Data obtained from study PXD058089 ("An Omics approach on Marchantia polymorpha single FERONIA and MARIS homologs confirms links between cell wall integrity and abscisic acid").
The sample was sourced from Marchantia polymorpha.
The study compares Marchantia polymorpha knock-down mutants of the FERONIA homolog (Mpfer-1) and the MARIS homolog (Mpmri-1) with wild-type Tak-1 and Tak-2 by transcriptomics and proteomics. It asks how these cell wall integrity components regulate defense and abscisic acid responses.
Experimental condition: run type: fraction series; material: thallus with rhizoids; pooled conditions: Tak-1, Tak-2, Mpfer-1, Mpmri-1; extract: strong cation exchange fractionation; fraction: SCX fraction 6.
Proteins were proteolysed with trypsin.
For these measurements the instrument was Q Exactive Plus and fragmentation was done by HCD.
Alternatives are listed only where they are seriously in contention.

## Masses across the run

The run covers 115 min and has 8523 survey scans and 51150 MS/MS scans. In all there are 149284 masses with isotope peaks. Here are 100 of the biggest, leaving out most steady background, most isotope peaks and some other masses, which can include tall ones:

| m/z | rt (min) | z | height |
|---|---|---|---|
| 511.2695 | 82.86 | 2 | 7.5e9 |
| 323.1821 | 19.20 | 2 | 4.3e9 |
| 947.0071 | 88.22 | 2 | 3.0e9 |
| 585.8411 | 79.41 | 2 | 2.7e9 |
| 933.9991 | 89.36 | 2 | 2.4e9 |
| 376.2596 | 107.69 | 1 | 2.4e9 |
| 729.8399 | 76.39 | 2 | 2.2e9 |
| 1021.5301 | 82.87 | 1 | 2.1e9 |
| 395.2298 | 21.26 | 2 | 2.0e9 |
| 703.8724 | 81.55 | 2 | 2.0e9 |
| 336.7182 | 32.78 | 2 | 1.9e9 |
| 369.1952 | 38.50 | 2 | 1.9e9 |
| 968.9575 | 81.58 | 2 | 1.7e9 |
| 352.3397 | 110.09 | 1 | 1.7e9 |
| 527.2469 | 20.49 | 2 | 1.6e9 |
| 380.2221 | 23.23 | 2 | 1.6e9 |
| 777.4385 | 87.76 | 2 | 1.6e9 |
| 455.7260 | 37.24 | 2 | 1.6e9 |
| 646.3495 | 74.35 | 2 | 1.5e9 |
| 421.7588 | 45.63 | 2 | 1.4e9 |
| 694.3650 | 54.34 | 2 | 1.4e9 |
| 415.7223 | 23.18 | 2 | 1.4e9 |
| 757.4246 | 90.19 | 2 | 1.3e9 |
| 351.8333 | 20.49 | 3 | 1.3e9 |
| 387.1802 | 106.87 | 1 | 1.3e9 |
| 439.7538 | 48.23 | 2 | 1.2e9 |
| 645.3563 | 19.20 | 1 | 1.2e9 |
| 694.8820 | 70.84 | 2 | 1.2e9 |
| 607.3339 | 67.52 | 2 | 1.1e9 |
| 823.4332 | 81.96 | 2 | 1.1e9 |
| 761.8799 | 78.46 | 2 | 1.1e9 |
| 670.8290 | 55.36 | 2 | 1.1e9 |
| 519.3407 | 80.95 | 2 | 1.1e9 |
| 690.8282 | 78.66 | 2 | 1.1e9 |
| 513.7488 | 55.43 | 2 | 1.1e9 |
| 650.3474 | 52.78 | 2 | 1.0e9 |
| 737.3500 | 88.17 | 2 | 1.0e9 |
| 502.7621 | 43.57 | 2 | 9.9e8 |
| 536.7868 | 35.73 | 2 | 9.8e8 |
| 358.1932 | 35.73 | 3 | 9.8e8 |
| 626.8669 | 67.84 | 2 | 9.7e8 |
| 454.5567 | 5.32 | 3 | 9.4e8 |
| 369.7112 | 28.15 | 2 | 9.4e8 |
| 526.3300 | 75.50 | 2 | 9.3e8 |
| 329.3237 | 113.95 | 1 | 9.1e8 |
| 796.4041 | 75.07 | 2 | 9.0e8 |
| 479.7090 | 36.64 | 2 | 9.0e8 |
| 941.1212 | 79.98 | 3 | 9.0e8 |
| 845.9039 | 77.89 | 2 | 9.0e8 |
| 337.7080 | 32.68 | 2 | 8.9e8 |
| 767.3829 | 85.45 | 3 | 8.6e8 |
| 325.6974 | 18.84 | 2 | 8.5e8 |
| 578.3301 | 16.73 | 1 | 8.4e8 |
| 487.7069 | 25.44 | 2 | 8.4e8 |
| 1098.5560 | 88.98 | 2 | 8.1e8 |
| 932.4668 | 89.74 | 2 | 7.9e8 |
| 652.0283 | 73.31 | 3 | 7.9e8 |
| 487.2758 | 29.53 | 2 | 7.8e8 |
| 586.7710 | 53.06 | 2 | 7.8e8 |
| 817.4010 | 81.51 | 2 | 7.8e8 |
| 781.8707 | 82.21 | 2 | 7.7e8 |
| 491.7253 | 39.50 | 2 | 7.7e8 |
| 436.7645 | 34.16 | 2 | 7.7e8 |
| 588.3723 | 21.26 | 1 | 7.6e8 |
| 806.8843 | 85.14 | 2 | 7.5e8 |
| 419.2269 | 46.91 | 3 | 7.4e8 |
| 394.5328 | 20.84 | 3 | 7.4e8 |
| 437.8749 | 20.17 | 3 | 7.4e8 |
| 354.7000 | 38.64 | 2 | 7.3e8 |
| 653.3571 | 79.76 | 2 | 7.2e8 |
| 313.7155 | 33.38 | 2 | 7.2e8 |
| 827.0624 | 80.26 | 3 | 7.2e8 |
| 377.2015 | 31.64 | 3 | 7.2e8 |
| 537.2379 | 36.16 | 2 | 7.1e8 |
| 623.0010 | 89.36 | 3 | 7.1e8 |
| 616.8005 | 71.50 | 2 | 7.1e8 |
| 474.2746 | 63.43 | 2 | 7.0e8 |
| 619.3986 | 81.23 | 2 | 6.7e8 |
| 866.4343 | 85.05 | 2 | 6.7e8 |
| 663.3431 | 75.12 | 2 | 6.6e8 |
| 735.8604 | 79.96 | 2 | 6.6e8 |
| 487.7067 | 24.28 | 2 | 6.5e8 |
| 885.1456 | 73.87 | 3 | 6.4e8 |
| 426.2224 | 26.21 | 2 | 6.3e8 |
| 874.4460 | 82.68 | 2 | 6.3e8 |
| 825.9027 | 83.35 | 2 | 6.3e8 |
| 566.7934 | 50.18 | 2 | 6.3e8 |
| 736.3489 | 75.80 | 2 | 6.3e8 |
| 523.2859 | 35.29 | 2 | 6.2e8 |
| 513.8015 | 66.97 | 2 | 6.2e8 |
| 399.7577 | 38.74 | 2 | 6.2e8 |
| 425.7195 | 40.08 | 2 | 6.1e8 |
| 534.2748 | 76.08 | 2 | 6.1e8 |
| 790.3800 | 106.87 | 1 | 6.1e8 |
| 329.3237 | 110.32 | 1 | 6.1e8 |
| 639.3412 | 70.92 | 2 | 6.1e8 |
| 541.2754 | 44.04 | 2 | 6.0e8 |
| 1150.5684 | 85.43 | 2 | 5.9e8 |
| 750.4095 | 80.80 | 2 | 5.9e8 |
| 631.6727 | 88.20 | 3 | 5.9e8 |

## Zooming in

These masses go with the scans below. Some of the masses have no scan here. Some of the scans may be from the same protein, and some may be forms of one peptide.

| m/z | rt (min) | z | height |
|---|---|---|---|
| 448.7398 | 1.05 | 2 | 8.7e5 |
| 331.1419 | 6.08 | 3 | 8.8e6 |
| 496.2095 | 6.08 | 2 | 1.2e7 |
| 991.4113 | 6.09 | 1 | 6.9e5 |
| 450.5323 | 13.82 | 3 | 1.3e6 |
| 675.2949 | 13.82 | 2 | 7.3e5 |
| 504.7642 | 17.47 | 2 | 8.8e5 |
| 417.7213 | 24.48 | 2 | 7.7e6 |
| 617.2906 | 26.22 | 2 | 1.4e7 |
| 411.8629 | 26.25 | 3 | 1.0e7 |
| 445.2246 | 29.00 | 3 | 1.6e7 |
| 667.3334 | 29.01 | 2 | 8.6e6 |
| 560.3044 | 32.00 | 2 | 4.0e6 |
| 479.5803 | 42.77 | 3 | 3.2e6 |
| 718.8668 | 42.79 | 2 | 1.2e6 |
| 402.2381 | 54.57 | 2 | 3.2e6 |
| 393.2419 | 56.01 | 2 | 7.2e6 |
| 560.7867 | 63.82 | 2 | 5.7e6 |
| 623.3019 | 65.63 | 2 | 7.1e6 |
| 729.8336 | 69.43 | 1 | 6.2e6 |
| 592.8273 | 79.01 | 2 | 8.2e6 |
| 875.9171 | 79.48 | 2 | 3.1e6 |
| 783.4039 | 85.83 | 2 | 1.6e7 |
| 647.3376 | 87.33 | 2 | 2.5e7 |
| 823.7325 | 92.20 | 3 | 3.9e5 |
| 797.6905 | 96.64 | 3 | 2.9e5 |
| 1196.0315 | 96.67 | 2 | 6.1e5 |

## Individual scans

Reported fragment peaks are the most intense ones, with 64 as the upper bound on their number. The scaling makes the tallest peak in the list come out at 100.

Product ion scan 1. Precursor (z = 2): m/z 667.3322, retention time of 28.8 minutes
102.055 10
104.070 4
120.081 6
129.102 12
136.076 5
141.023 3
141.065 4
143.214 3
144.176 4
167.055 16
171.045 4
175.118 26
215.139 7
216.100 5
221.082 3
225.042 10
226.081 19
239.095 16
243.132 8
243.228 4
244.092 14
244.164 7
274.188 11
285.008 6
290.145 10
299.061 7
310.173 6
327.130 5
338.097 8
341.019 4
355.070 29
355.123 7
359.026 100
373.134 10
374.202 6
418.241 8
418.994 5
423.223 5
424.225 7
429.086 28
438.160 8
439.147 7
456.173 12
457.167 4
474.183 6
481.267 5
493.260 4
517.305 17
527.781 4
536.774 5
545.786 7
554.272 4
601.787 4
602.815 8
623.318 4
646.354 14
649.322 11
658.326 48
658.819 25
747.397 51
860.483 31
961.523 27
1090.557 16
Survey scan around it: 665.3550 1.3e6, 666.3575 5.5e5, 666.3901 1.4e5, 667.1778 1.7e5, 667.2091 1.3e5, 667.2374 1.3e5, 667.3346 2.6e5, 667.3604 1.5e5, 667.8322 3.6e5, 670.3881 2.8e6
Ions assigned: y1 175.118 | y2 290.145 | y3 418.241 | y4 517.305 | y5 646.354 | y6 747.397 | y6++ 374.202 | y7 860.483 | y8 961.523 | y8++ 481.267 | y9 1090.557 | y9++ 545.786 | y10++ 602.815 | b2 244.092 | b3 373.134 | b4 474.183 | b2-H2O 226.081 | b3-H2O 355.123 | b4-H2O 456.173 | a1 102.055 | a2 216.100 | prec-H2O++ 658.326 | prec-NH3++ 658.819 | int(TL) 215.139
First choice: ENETLTEVKDR
Match confidence: very high, 99%

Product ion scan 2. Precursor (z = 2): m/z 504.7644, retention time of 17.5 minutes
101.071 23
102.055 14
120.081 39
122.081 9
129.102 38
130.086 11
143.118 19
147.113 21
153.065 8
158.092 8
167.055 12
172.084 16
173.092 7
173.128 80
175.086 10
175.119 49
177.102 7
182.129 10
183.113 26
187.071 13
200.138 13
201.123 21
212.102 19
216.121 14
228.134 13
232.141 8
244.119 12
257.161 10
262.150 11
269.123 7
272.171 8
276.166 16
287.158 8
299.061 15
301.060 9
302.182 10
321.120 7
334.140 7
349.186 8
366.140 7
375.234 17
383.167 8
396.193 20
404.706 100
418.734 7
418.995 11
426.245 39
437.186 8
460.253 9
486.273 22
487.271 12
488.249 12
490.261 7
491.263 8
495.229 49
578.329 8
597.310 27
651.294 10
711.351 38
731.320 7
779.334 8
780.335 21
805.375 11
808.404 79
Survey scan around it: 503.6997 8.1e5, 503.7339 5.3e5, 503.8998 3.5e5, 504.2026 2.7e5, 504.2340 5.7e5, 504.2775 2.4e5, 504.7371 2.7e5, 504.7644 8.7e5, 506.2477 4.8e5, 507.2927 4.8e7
Ions assigned: y1 175.119 | y2 272.171 | y4 426.245 | y6 597.310 | y7 711.351 | y8 808.404 | y8++ 404.706 | b2 201.123 | y1-NH3 158.092 | y8-NH3++ 396.193 | b2-H2O 183.113 | a2 173.128 | int(PN) 212.102 | int(PNG) 269.123 | int(PNGN) 383.167
First choice: TVPNGNPGPR
Match confidence: very high, 99%

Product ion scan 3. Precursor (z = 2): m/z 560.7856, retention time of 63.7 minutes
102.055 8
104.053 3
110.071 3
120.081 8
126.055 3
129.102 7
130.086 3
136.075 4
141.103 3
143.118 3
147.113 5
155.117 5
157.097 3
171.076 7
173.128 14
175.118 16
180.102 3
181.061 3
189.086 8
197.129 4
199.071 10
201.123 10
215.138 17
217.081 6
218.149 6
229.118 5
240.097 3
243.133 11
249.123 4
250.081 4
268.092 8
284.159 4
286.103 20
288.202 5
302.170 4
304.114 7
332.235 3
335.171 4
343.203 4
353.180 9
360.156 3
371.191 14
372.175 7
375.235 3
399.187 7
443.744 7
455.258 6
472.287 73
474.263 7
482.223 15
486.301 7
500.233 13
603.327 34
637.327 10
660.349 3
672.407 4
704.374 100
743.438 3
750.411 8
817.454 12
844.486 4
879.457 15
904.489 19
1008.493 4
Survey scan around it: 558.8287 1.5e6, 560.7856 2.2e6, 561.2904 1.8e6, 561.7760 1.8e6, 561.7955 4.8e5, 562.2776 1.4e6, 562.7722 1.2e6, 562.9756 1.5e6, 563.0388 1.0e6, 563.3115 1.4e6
Ions assigned: y1 175.118 | y2 288.202 | y3 375.235 | y4 472.287 | y5 603.327 | y5++ 302.170 | y6 704.374 | y7 817.454 | y8 904.489 | b2 217.081 | b3 304.114 | y4-NH3 455.258 | y8-H2O++ 443.744 | b2-H2O 199.071 | b3-H2O 286.103 | b4-H2O 399.187 | b5-H2O 500.233 | a1 102.055 | a2 189.086 | int(SI-CO) 173.128 | int(IT-H2O) 197.129 | int(SI) 201.123 | int(IT) 215.138 | imm. M 104.053
First choice: ESSITMPSIR
Match confidence: very high, 99%
Likely also present: LEELYGEIR/2 at m/z 561.30, with b2 243.133 | b3 372.175 | y4 474.263 | y5 637.327 | y6 750.411 | y7 879.457 | y8 1008.493

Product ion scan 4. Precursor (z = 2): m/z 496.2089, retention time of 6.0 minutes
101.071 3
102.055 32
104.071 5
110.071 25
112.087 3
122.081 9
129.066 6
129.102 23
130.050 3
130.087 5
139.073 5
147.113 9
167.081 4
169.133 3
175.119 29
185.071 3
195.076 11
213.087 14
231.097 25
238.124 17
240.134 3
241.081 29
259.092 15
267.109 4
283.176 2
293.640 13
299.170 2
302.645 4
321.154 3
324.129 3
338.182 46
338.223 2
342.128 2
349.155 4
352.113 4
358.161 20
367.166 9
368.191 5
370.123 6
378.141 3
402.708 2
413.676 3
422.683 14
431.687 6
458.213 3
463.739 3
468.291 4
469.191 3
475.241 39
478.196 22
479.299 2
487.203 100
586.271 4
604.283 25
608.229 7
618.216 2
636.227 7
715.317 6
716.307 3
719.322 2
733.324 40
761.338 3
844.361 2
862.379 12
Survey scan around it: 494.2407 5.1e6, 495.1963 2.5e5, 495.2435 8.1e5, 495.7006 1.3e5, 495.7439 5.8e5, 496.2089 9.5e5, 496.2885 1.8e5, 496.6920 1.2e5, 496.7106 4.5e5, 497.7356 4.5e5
Ions assigned: y1 175.119 | y2 338.182 | y3 475.241 | y4 604.283 | y4++ 302.645 | y5 733.324 | y5++ 367.166 | y6++ 431.687 | b2 259.092 | y2-NH3 321.154 | y3-NH3 458.213 | y4-H2O 586.271 | y4-H2O++ 293.640 | y5-H2O 715.317 | y5-H2O++ 358.161 | y6-H2O 844.361 | y6-H2O++ 422.683 | b2-H2O 241.081 | b3-H2O 370.123 | b5-H2O 636.227 | a1 102.055 | a2 231.097 | prec-H2O++ 487.203 | int(EH) 267.109 | imm. H 110.071 | imm. R-NH3 112.087
First choice: EEEEHYR
Match confidence: very high, 99%

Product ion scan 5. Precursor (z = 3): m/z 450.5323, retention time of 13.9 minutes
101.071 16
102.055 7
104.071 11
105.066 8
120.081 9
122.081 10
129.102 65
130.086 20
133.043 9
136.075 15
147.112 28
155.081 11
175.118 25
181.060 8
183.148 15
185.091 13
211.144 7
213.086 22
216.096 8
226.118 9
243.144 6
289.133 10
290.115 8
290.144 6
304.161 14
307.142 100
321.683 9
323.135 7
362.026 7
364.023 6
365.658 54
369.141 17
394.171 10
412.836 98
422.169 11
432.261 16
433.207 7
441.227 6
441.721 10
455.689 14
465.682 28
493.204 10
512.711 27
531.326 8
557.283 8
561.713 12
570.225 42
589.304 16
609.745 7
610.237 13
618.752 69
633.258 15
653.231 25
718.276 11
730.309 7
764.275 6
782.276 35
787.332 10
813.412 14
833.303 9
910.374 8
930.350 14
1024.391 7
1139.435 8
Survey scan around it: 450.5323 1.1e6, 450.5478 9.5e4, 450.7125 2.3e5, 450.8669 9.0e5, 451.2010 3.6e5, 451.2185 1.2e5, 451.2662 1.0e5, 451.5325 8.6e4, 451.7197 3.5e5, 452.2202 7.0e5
Ions assigned: y1 147.112 | y2 307.142 | y3 422.169 | y4 493.204 | y5 653.231 | y6 782.276 | y7 910.374 | y7++ 455.689 | y8++ 512.711 | y9 1139.435 | y9++ 570.225 | y10++ 618.752 | y10+++ 412.836 | b2 211.144 | y1-H2O 129.102 | y1-NH3 130.086 | y2-H2O 289.133 | y2-NH3 290.115 | y6-H2O 764.275 | y9-NH3++ 561.713 | y10-H2O++ 609.745 | y10-NH3++ 610.237 | a2 183.148 | int(PD-CO) 185.091 | int(PD) 213.086 | int(NK) 243.144 | imm. E 102.055 | imm. C(cam) 133.043
First choice: LPDNKEC[+57.0215]ADC[+57.0215]K
Match confidence: very high, 99%

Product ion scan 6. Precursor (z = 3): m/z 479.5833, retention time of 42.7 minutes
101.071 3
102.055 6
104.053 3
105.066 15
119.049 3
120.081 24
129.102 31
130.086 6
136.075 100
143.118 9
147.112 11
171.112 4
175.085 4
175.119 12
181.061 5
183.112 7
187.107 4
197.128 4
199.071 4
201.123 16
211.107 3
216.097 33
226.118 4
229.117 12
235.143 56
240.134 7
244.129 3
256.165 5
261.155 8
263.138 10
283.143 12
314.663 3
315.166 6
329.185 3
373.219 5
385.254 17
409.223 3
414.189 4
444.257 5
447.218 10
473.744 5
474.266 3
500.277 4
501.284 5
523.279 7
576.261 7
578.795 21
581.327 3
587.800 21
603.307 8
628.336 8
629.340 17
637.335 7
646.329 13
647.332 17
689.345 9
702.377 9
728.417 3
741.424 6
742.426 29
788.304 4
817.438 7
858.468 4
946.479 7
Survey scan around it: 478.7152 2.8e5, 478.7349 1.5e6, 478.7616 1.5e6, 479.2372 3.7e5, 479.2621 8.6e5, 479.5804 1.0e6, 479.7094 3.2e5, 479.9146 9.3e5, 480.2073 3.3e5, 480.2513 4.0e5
Ions assigned: y1 147.112 | y2 261.155 | y4 447.218 | y5 576.261 | y6 689.345 | y7 817.438 | y7++ 409.223 | y8 946.479 | y8++ 473.744 | y9++ 523.279 | y10++ 587.800 | y11++ 637.335 | b2 263.138 | y1-H2O 129.102 | y1-NH3 130.086 | y2-NH3 244.129 | y10-H2O++ 578.795 | a2 235.143 | int(VE-CO) 201.123 | int(VE-H2O) 211.107 | int(VE) 229.117 | imm. E 102.055 | imm. Y 136.075
First choice: YVEVEKLEGENK
Match confidence: high, 90%

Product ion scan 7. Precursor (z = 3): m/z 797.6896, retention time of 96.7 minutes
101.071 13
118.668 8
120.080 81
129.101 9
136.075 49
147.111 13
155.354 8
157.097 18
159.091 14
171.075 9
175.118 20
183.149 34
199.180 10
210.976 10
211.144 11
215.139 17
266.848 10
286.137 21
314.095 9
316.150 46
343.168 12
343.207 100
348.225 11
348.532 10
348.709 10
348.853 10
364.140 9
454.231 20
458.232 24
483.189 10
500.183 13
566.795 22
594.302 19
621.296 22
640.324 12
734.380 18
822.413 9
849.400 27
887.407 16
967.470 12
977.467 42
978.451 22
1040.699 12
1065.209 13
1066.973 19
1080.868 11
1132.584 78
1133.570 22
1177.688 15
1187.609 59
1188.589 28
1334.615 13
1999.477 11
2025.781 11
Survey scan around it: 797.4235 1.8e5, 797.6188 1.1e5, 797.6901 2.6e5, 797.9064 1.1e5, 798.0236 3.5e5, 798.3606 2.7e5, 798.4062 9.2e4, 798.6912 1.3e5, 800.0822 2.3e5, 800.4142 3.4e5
Ions assigned: y1 175.118 | y3 343.207 | y4 458.232 | y5 621.296 | y6 734.380 | y7 849.400 | y8 977.467 | y10 1187.609 | y10++ 594.302 | y11 1334.615 | b3-H2O 314.095 | b4-H2O 500.183 | int(PL-CO) 183.149 | int(PL) 211.144 | int(PLQD) 454.231 | int(TSFM[+15.9949]) 483.189 | imm. Q 101.071 | imm. F 120.080 | imm. Y 136.075 | imm. W 159.091
First choice: ESDWGFTSFM[+15.9949]PLQDLYDPAR
Match confidence: high, 90%

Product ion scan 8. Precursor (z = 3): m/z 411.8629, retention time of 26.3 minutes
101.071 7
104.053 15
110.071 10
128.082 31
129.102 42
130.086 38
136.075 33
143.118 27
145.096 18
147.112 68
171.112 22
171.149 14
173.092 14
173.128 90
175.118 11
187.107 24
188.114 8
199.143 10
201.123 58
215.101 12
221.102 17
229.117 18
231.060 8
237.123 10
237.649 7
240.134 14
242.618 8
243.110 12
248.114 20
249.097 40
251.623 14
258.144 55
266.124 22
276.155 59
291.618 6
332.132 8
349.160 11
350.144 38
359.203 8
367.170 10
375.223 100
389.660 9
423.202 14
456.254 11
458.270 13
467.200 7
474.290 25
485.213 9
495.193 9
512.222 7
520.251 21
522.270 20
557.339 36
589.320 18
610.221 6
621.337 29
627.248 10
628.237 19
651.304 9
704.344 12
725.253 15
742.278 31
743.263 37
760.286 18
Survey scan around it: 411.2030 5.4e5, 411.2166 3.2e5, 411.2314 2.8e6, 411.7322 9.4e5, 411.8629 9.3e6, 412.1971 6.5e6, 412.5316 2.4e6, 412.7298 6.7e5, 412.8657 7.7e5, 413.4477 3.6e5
Ions assigned: y1 147.112 | y2 276.155 | y3 375.223 | y3++ 188.114 | y4 474.290 | y4++ 237.649 | y5 589.320 | y6 704.344 | b2 266.124 | b3 367.170 | b6 760.286 | y1-H2O 129.102 | y1-NH3 130.086 | y2-H2O 258.144 | b2-H2O 248.114 | b2-NH3 249.097 | b3-H2O 349.160 | b3-NH3 350.144 | b4-H2O 512.222 | b5-H2O 627.248 | b5-NH3 628.237 | b6-H2O 742.278 | b6-NH3 743.263 | a1 101.071 | int(VV-CO) 171.149 | int(DV-CO) 187.107 | int(VV) 199.143 | int(VE-CO) 201.123 | int(DV) 215.101 | int(VE) 229.117 | int(DD) 231.060 | imm. H 110.071 | imm. Y 136.075
First choice: QHTYDDVVEK
Match confidence: very high, 99%

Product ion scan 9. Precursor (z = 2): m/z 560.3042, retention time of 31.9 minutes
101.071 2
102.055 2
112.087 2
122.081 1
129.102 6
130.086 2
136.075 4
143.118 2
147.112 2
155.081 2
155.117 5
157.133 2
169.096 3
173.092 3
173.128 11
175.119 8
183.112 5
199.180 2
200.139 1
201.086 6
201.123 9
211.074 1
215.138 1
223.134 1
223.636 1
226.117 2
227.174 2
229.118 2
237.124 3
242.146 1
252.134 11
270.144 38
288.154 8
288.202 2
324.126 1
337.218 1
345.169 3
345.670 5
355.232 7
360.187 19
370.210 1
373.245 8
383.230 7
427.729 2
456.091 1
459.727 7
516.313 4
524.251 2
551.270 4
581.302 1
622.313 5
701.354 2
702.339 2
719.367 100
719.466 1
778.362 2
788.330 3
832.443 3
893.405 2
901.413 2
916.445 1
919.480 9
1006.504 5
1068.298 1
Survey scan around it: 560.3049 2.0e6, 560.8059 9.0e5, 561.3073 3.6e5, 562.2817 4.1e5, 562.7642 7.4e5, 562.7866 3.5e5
Ions assigned: y1 175.119 | y5 551.270 | y6 622.313 | y7 719.367 | y7++ 360.187 | y8 832.443 | y9 919.480 | y10 1006.504 | b2 201.123 | b3 288.154 | y7-H2O 701.354 | y7-NH3 702.339 | b2-H2O 183.112 | b3-H2O 270.144 | b4-H2O 383.230 | a2 173.128 | int(PA) 169.096 | imm. R-NH3 112.087
First choice: LSSIPASSTTR
Match confidence: very high, 99%

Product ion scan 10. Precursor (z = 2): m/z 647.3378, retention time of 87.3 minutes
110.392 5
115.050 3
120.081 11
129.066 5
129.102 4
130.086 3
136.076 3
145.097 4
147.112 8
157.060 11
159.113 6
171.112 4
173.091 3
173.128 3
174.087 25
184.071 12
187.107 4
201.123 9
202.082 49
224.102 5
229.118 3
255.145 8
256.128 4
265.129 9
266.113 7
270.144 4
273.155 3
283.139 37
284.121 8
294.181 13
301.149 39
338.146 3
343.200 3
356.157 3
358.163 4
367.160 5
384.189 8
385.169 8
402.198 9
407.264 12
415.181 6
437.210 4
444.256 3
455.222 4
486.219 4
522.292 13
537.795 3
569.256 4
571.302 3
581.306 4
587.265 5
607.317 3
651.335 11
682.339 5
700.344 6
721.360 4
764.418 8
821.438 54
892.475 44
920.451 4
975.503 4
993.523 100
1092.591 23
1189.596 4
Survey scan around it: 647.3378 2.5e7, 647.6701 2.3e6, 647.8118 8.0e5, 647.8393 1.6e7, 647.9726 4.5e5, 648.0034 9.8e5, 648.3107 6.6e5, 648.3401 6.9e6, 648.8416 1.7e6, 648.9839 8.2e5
Ions assigned: y1 147.112 | y2 294.181 | y3 407.264 | y4 522.292 | y5 651.335 | y6 764.418 | y7 821.438 | y8 892.475 | y9 993.523 | y10 1092.591 | b2 202.082 | b3 301.149 | b4 402.198 | y1-H2O 129.102 | y1-NH3 130.086 | y9-H2O 975.503 | y10-H2O++ 537.795 | y11-H2O++ 581.306 | b2-H2O 184.071 | b3-H2O 283.139 | b3-NH3 284.121 | b4-H2O 384.189 | b4-NH3 385.169 | b5-H2O 455.222 | a2 174.087 | a3 273.155 | int(AG) 129.066 | int(TA-CO) 145.097 | int(SV-CO) 159.113 | int(GL) 171.112 | int(TA) 173.091 | int(VT-CO) 173.128 | int(SV) 187.107 | int(VT) 201.123 | int(DL) 229.118 | int(TAGL) 343.200 | int(LED) 358.163 | int(GLED) 415.181 | imm. F 120.081
First choice: NSVTAGLEDLFK
Match confidence: very high, 99%

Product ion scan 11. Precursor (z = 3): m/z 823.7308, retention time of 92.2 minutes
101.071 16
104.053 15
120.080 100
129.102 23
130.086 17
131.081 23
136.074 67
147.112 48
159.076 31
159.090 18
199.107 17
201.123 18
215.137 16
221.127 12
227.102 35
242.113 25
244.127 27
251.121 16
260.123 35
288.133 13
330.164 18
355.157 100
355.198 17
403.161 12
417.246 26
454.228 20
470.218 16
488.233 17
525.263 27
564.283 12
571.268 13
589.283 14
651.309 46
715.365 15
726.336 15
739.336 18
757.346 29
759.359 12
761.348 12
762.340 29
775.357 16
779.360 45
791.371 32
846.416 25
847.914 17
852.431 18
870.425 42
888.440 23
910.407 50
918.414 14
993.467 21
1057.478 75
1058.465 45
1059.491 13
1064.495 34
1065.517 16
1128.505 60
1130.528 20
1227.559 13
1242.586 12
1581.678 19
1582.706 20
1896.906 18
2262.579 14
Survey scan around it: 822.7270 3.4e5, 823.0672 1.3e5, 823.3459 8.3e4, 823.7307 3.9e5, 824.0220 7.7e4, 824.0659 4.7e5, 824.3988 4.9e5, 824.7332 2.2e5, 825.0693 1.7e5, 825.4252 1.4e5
Ions assigned: y1 147.112 | y4 417.246 | y5 564.283 | y6 651.309 | y7 779.360 | y8 910.407 | y9 1057.478 | y10 1128.505 | y14++ 791.371 | y15++ 847.914 | b2 159.076 | b3 260.123 | b5 488.233 | b6 589.283 | b7 775.357 | b8 888.440 | b11 1242.586 | y1-H2O 129.102 | y1-NH3 130.086 | y7-H2O 761.348 | y7-NH3 762.340 | y8-CH4SO 846.416 | b3-H2O 242.113 | b4-H2O 355.198 | b5-H2O 470.218 | b6-H2O 571.268 | b7-H2O 757.346 | b8-H2O 870.425 | a2 131.081 | int(PE-CO) 199.107 | int(TL) 215.137 | int(PE) 227.102 | int(TW) 288.133 | int(TLD) 330.164 | int(PEQ) 355.157 | int(DTW) 403.161 | int(PEQV) 454.228 | int(PEQVA) 525.263 | imm. Q 101.071 | imm. M 104.053 | imm. F 120.080 | imm. W 159.090
First choice: SATLDTWLPEQVAFMQSM[+15.9949]GNVK
Match confidence: very high, 99%

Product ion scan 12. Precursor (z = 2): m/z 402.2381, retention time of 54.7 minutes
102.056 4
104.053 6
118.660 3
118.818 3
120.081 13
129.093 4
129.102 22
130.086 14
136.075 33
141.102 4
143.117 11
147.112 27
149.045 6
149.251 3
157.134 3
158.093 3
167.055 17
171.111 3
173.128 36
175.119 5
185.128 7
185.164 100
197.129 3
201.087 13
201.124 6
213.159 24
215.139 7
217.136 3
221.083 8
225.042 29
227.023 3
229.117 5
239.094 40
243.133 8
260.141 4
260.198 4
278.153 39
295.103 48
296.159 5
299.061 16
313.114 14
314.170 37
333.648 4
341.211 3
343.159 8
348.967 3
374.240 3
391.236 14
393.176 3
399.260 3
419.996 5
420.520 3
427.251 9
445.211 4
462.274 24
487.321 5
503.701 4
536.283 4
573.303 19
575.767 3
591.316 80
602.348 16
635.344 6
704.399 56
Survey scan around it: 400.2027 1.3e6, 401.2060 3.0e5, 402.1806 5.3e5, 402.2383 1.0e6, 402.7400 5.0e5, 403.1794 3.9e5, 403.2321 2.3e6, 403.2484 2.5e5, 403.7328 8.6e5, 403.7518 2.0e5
Ions assigned: y1 147.112 | y2 278.153 | y3 391.236 | y4 462.274 | y5 591.316 | y5++ 296.159 | y6 704.399 | b2 213.159 | y1-H2O 129.102 | y1-NH3 130.086 | y2-H2O 260.141 | y5-H2O 573.303 | a2 185.164 | int(AL-CO) 157.134 | int(AL) 185.128 | int(EA) 201.087 | int(LE-CO) 215.139 | int(LE) 243.133 | int(LEA) 314.170 | int(LEAL) 427.251 | int(EALM) 445.211 | imm. E 102.056 | imm. M 104.053
First choice: VLEALMK
Match confidence: very high, 99%

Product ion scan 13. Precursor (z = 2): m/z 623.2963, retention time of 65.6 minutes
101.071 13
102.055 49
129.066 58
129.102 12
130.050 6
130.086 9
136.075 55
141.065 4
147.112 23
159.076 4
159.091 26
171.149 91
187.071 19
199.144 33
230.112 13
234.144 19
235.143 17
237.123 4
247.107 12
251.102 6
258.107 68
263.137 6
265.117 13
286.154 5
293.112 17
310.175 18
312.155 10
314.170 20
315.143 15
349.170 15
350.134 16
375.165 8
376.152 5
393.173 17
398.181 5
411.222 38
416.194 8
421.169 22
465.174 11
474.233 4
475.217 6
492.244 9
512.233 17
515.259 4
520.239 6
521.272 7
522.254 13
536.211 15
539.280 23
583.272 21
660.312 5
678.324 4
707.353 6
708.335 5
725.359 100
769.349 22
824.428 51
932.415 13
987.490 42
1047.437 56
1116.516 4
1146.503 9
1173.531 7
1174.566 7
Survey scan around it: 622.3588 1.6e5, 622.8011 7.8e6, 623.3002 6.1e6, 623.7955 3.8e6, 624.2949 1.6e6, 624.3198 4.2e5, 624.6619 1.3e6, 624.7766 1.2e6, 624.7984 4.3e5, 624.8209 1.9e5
Ions assigned: y1 147.112 | y2 234.144 | y3 349.170 | y4 512.233 | y5 583.272 | y6 769.349 | y7 932.415 | y8 1047.437 | y9 1146.503 | b2 199.144 | b3 314.170 | y1-H2O 129.102 | y1-NH3 130.086 | a2 171.149 | int(AYD) 350.134 | int(DYW) 465.174 | int(DYWA) 536.211 | imm. Y 136.075 | imm. W 159.091
First choice: VVDYWAYDSK
Match confidence: high, 90%

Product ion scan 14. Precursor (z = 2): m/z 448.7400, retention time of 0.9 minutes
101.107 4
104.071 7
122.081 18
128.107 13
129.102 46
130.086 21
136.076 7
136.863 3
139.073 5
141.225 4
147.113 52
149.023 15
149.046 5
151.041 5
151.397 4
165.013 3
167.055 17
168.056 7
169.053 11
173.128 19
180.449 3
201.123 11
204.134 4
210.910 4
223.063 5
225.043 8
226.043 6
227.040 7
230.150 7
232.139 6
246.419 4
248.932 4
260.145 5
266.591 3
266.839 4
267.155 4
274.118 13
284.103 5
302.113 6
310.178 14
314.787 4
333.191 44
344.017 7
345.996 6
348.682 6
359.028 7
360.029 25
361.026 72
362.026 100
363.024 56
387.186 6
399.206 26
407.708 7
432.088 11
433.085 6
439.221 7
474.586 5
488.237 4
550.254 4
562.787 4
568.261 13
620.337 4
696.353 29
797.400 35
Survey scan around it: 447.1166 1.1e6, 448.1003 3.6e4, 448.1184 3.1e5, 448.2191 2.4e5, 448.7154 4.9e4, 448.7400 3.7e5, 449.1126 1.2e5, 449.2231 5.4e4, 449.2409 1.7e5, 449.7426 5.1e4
Ions assigned: y1 147.113 | y2 310.178 | y3 439.221 | y4 568.261 | y5 696.353 | y5++ 348.682 | y6 797.400 | y6++ 399.206 | b2 201.123 | y1-H2O 129.102 | y1-NH3 130.086 | y4-H2O 550.254 | a2 173.128 | int(KEE) 387.186 | int(TKEE) 488.237 | imm. K 101.107 | imm. Y 136.076
First choice: VTKEEYK
Match confidence: very high, 99%

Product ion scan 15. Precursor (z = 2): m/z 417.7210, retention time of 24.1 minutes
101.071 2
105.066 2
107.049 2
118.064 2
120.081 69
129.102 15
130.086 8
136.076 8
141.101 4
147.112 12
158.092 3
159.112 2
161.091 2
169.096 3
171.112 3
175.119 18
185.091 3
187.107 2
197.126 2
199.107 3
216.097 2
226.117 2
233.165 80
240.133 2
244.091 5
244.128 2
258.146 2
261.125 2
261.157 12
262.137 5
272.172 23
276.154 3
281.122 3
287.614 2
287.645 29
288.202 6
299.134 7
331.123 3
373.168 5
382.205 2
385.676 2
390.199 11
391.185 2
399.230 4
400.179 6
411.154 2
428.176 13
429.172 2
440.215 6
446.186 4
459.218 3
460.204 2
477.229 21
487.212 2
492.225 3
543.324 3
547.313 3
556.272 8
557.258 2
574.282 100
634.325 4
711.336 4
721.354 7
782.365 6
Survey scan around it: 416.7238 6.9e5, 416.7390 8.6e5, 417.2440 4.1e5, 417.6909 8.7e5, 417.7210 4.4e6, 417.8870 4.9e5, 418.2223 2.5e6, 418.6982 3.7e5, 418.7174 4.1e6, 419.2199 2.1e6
Ions assigned: y1 147.112 | y2 276.154 | y3 390.199 | y4 477.229 | y5 574.282 | y5++ 287.645 | y6 721.354 | b2 261.157 | y1-H2O 129.102 | y1-NH3 130.086 | y2-H2O 258.146 | y3-NH3 373.168 | y4-H2O 459.218 | y4-NH3 460.204 | y5-H2O 556.272 | y5-NH3 557.258 | a2 233.165 | int(PS) 185.091 | int(NE-CO) 216.097 | int(NE) 244.091 | int(PSN-H2O) 281.122 | int(PSN) 299.134 | int(SNE) 331.123 | int(PSNE) 428.176 | imm. F 120.081
First choice: IFPSNEK
Match confidence: very high, 99%

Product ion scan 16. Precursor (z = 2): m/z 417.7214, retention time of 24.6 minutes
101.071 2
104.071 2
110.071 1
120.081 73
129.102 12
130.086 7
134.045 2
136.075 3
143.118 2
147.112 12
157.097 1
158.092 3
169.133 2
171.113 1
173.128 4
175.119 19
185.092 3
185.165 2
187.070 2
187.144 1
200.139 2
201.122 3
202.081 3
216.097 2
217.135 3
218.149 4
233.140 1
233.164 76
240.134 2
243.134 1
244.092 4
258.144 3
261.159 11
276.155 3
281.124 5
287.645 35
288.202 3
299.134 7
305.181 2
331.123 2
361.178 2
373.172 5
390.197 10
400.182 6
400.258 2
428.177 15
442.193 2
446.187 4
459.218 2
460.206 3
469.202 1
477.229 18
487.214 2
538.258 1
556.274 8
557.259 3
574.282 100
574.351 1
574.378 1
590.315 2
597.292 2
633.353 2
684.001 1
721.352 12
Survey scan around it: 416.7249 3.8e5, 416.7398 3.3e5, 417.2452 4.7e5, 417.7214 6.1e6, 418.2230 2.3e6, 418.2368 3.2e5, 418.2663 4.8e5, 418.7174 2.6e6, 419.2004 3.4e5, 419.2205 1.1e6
Same precursor as scan 15. The peaks in common include that scan's b2, y1, y2, y3, y4, y5, y5++ and y6.
Ions assigned: y1 147.112 | y2 276.155 | y3 390.197 | y4 477.229 | y5 574.282 | y5++ 287.645 | y6 721.352 | y6++ 361.178 | b2 261.159 | y1-H2O 129.102 | y1-NH3 130.086 | y2-H2O 258.144 | y3-NH3 373.172 | y4-H2O 459.218 | y4-NH3 460.206 | y5-H2O 556.274 | y5-NH3 557.259 | a2 233.164 | int(PS-CO) 157.097 | int(PS) 185.092 | int(SN) 202.081 | int(NE-CO) 216.097 | int(NE) 244.092 | int(PSN-H2O) 281.124 | int(PSN) 299.134 | int(SNE) 331.123 | int(PSNE) 428.177 | imm. F 120.081
First choice: IFPSNEK
Match confidence: very high, 99%

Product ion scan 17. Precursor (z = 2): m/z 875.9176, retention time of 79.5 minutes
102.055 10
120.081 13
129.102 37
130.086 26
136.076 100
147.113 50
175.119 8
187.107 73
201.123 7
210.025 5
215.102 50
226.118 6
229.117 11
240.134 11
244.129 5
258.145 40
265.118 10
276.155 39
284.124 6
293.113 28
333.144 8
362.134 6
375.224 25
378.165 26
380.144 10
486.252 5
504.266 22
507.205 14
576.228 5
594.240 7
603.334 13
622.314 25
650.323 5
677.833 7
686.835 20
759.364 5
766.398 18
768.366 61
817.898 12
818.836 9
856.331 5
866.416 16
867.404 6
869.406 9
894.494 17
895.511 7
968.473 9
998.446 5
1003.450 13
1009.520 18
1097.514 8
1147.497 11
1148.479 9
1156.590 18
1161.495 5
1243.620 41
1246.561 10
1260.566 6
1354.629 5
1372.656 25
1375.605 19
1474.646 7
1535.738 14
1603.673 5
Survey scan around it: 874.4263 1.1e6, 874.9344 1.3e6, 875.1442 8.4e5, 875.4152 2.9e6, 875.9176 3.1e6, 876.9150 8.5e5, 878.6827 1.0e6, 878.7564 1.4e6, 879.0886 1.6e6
Ions assigned: y1 147.113 | y2 276.155 | y3 375.224 | y4 504.266 | y5 603.334 | y6 766.398 | y7 894.494 | y8 1009.520 | y9 1156.590 | y10 1243.620 | y10++ 622.314 | y11 1372.656 | y11++ 686.835 | y12 1535.738 | y12++ 768.366 | y13++ 817.898 | b2 215.102 | b3 378.165 | b4 507.205 | b5 594.240 | b7 856.331 | b9 1147.497 | b10 1246.561 | b11 1375.605 | y1-H2O 129.102 | y1-NH3 130.086 | y2-H2O 258.145 | y4-H2O 486.252 | y11-H2O++ 677.833 | y12-H2O++ 759.364 | b5-H2O 576.228 | a2 187.107 | prec-H2O++ 866.416 | int(VE-CO) 201.123 | int(VE) 229.117 | int(DK) 244.129 | int(YE-CO) 265.118 | int(YE) 293.113 | int(YES-H2O) 362.134 | int(YES) 380.144 | imm. E 102.055 | imm. F 120.081 | imm. Y 136.076
First choice: DVYESFDKYVEVEK selected as M+1
Match confidence: very high, 99%

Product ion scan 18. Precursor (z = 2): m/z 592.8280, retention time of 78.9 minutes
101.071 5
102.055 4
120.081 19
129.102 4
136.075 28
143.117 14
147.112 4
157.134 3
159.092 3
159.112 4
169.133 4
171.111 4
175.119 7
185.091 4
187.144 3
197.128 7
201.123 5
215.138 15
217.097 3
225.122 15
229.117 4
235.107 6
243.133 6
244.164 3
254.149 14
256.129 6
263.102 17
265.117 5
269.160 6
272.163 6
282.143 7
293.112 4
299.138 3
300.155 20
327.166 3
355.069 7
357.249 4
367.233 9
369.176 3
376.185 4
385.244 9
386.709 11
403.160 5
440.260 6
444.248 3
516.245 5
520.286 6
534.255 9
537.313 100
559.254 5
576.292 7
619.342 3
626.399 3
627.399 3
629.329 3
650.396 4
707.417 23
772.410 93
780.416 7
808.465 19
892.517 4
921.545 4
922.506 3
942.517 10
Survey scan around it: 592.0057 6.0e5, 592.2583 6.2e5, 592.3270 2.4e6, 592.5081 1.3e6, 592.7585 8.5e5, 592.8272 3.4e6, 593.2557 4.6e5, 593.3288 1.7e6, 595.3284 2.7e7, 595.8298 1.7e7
Ions assigned: y1 175.119 | y4 440.260 | y5 537.313 | y5++ 269.160 | y6 650.396 | y7 707.417 | y8 808.465 | y9 921.545 | b2 263.102 | b3 376.185 | b5 534.255 | y5-NH3 520.286 | b5-H2O 516.245 | b6-H2O 629.329 | a2 235.107 | int(LTGI) 385.244 | imm. F 120.081
First choice: FDLTGIPPAPR selected as M+1
Match confidence: high, 90%
Likely also present: ELGIPVLC[+57.0215]QR/2 at m/z 592.83, with b2 243.133 | b3 300.155 | y4 576.292 | y6 772.410 | y8 942.517

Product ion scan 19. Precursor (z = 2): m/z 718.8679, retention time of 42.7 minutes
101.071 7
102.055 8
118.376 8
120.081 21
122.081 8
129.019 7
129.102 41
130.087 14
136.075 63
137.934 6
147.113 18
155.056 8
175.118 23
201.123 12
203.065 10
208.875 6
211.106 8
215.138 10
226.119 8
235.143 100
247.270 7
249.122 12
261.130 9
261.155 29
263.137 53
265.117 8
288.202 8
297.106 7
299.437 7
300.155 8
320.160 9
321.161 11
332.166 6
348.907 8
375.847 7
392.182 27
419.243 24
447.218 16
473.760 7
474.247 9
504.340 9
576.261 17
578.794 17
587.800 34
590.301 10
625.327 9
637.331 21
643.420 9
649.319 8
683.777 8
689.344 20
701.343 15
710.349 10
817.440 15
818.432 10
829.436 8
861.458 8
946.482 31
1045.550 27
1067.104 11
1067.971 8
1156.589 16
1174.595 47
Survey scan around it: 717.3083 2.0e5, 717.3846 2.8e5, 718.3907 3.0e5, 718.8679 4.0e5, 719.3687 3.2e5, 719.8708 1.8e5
The same neutral mass as scan 6, at another charge and at about the same time. The peaks in common include scan 6's y2, y4, y5, y6, y7, y8, y10++ and y11++.
Ions assigned: y1 147.113 | y2 261.155 | y4 447.218 | y5 576.261 | y6 689.344 | y7 817.440 | y8 946.482 | y9 1045.550 | y10 1174.595 | y10++ 587.800 | y11++ 637.331 | b2 263.137 | b3 392.182 | y1-H2O 129.102 | y1-NH3 130.087 | y10-H2O 1156.589 | y10-H2O++ 578.794 | a2 235.143 | prec-NH3++ 710.349 | int(LEG) 300.155 | imm. E 102.055 | imm. Y 136.075
First choice: YVEVEKLEGENK
Match confidence: very high, 99%

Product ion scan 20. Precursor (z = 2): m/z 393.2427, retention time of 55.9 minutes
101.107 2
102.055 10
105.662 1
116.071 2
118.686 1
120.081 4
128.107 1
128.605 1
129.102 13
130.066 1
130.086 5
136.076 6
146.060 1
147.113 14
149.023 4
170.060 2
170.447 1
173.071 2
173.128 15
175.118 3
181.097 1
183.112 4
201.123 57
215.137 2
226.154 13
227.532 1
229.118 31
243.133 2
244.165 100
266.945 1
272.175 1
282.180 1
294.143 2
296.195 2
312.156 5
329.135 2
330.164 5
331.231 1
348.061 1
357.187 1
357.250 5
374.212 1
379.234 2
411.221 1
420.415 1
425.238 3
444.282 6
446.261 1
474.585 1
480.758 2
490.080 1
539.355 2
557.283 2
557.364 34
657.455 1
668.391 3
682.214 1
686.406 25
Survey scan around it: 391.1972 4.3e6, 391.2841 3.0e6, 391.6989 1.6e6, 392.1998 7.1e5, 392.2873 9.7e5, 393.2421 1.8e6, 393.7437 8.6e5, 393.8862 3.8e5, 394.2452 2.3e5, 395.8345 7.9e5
Ions assigned: y1 147.113 | y2 244.165 | y3 357.250 | y4 444.282 | y5 557.364 | y6 686.406 | b2 229.118 | y1-H2O 129.102 | y1-NH3 130.086 | y2-H2O 226.154 | y5-H2O 539.355 | y6-H2O 668.391 | b4-H2O 411.221 | a2 201.123 | int(EL-CO) 215.137 | int(EL) 243.133 | int(ELS-H2O) 312.156 | int(ELS) 330.164 | imm. K 101.107 | imm. E 102.055
First choice: VELSIPK
Match confidence: very high, 99%

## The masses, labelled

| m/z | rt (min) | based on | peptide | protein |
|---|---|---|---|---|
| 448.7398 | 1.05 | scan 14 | VTKEEYK | ubiquitinyl hydrolase 1 (A0A176W5H6) |
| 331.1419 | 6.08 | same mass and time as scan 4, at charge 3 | EEEEHYR | ubiquitinyl hydrolase 1 (A0A176W5H6) |
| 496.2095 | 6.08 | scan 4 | EEEEHYR | ubiquitinyl hydrolase 1 (A0A176W5H6) |
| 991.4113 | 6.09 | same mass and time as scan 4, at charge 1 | EEEEHYR | ubiquitinyl hydrolase 1 (A0A176W5H6) |
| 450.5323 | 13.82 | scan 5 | LPDNKEC[+57.0215]ADC[+57.0215]K | Arf-GAP domain-containing protein (A0A176WIJ5) |
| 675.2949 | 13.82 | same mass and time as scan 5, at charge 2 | LPDNKEC[+57.0215]ADC[+57.0215]K | Arf-GAP domain-containing protein (A0A176WIJ5) |
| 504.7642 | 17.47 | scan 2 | TVPNGNPGPR | Arf-GAP domain-containing protein (A0A176WIJ5) |
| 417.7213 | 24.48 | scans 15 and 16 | IFPSNEK | ubiquitinyl hydrolase 1 (A0A176W5H6) |
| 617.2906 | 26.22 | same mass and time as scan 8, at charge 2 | QHTYDDVVEK | ubiquitinyl hydrolase 1 (A0A176W5H6) |
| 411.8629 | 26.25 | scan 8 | QHTYDDVVEK | ubiquitinyl hydrolase 1 (A0A176W5H6) |
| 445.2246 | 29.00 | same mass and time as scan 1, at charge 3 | ENETLTEVKDR | ubiquitinyl hydrolase 1 (A0A176W5H6) |
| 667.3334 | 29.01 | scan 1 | ENETLTEVKDR | ubiquitinyl hydrolase 1 (A0A176W5H6) |
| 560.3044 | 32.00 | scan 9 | LSSIPASSTTR | Arf-GAP domain-containing protein (A0A176WIJ5) |
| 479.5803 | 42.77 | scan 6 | YVEVEKLEGENK | ubiquitinyl hydrolase 1 (A0A176W5H6) |
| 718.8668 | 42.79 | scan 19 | YVEVEKLEGENK | ubiquitinyl hydrolase 1 (A0A176W5H6) |
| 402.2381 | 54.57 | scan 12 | VLEALMK | Arf-GAP domain-containing protein (A0A176WIJ5) |
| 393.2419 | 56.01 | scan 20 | VELSIPK | ubiquitinyl hydrolase 1 (A0A176W5H6) |
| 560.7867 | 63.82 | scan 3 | ESSITMPSIR | Arf-GAP domain-containing protein (A0A176WIJ5) |
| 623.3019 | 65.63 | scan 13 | VVDYWAYDSK | ubiquitinyl hydrolase 1 (A0A176W5H6) |
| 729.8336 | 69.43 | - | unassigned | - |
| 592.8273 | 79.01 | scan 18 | FDLTGIPPAPR selected as M+1 | Uncharacterized protein (A0A176VZV9) |
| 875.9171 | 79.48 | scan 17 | DVYESFDKYVEVEK selected as M+1 | ubiquitinyl hydrolase 1 (A0A176W5H6) |
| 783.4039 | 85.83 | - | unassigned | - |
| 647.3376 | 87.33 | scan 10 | NSVTAGLEDLFK | Arf-GAP domain-containing protein (A0A176WIJ5) |
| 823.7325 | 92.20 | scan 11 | SATLDTWLPEQVAFMQSM[+15.9949]GNVK | Arf-GAP domain-containing protein (A0A176WIJ5) |
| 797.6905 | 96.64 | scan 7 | ESDWGFTSFM[+15.9949]PLQDLYDPAR | ubiquitinyl hydrolase 1 (A0A176W5H6) |
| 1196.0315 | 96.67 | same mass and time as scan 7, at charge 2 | ESDWGFTSFM[+15.9949]PLQDLYDPAR | ubiquitinyl hydrolase 1 (A0A176W5H6) |

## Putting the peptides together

- Scans 1, 4, 6, 7, 8, 13, 14, 15, 16, 17, 19 and 20: 10 peptides of ubiquitinyl hydrolase 1 (AXG93_2334s1170, A0A176W5H6). These scans cover residues 158-177, 196-205, 357-376, 483-489, 791-797, 834-843, 954-960, 976-982 and 1040-1050 of its 1131 residues.
- Scans 2, 3, 5, 9, 10, 11 and 12: 7 peptides of Arf-GAP domain-containing protein (AXG93_1793s1020, A0A176WIJ5). These scans cover residues 20-37, 72-93, 230-250, 263-272 and 373-384 of its 614 residues.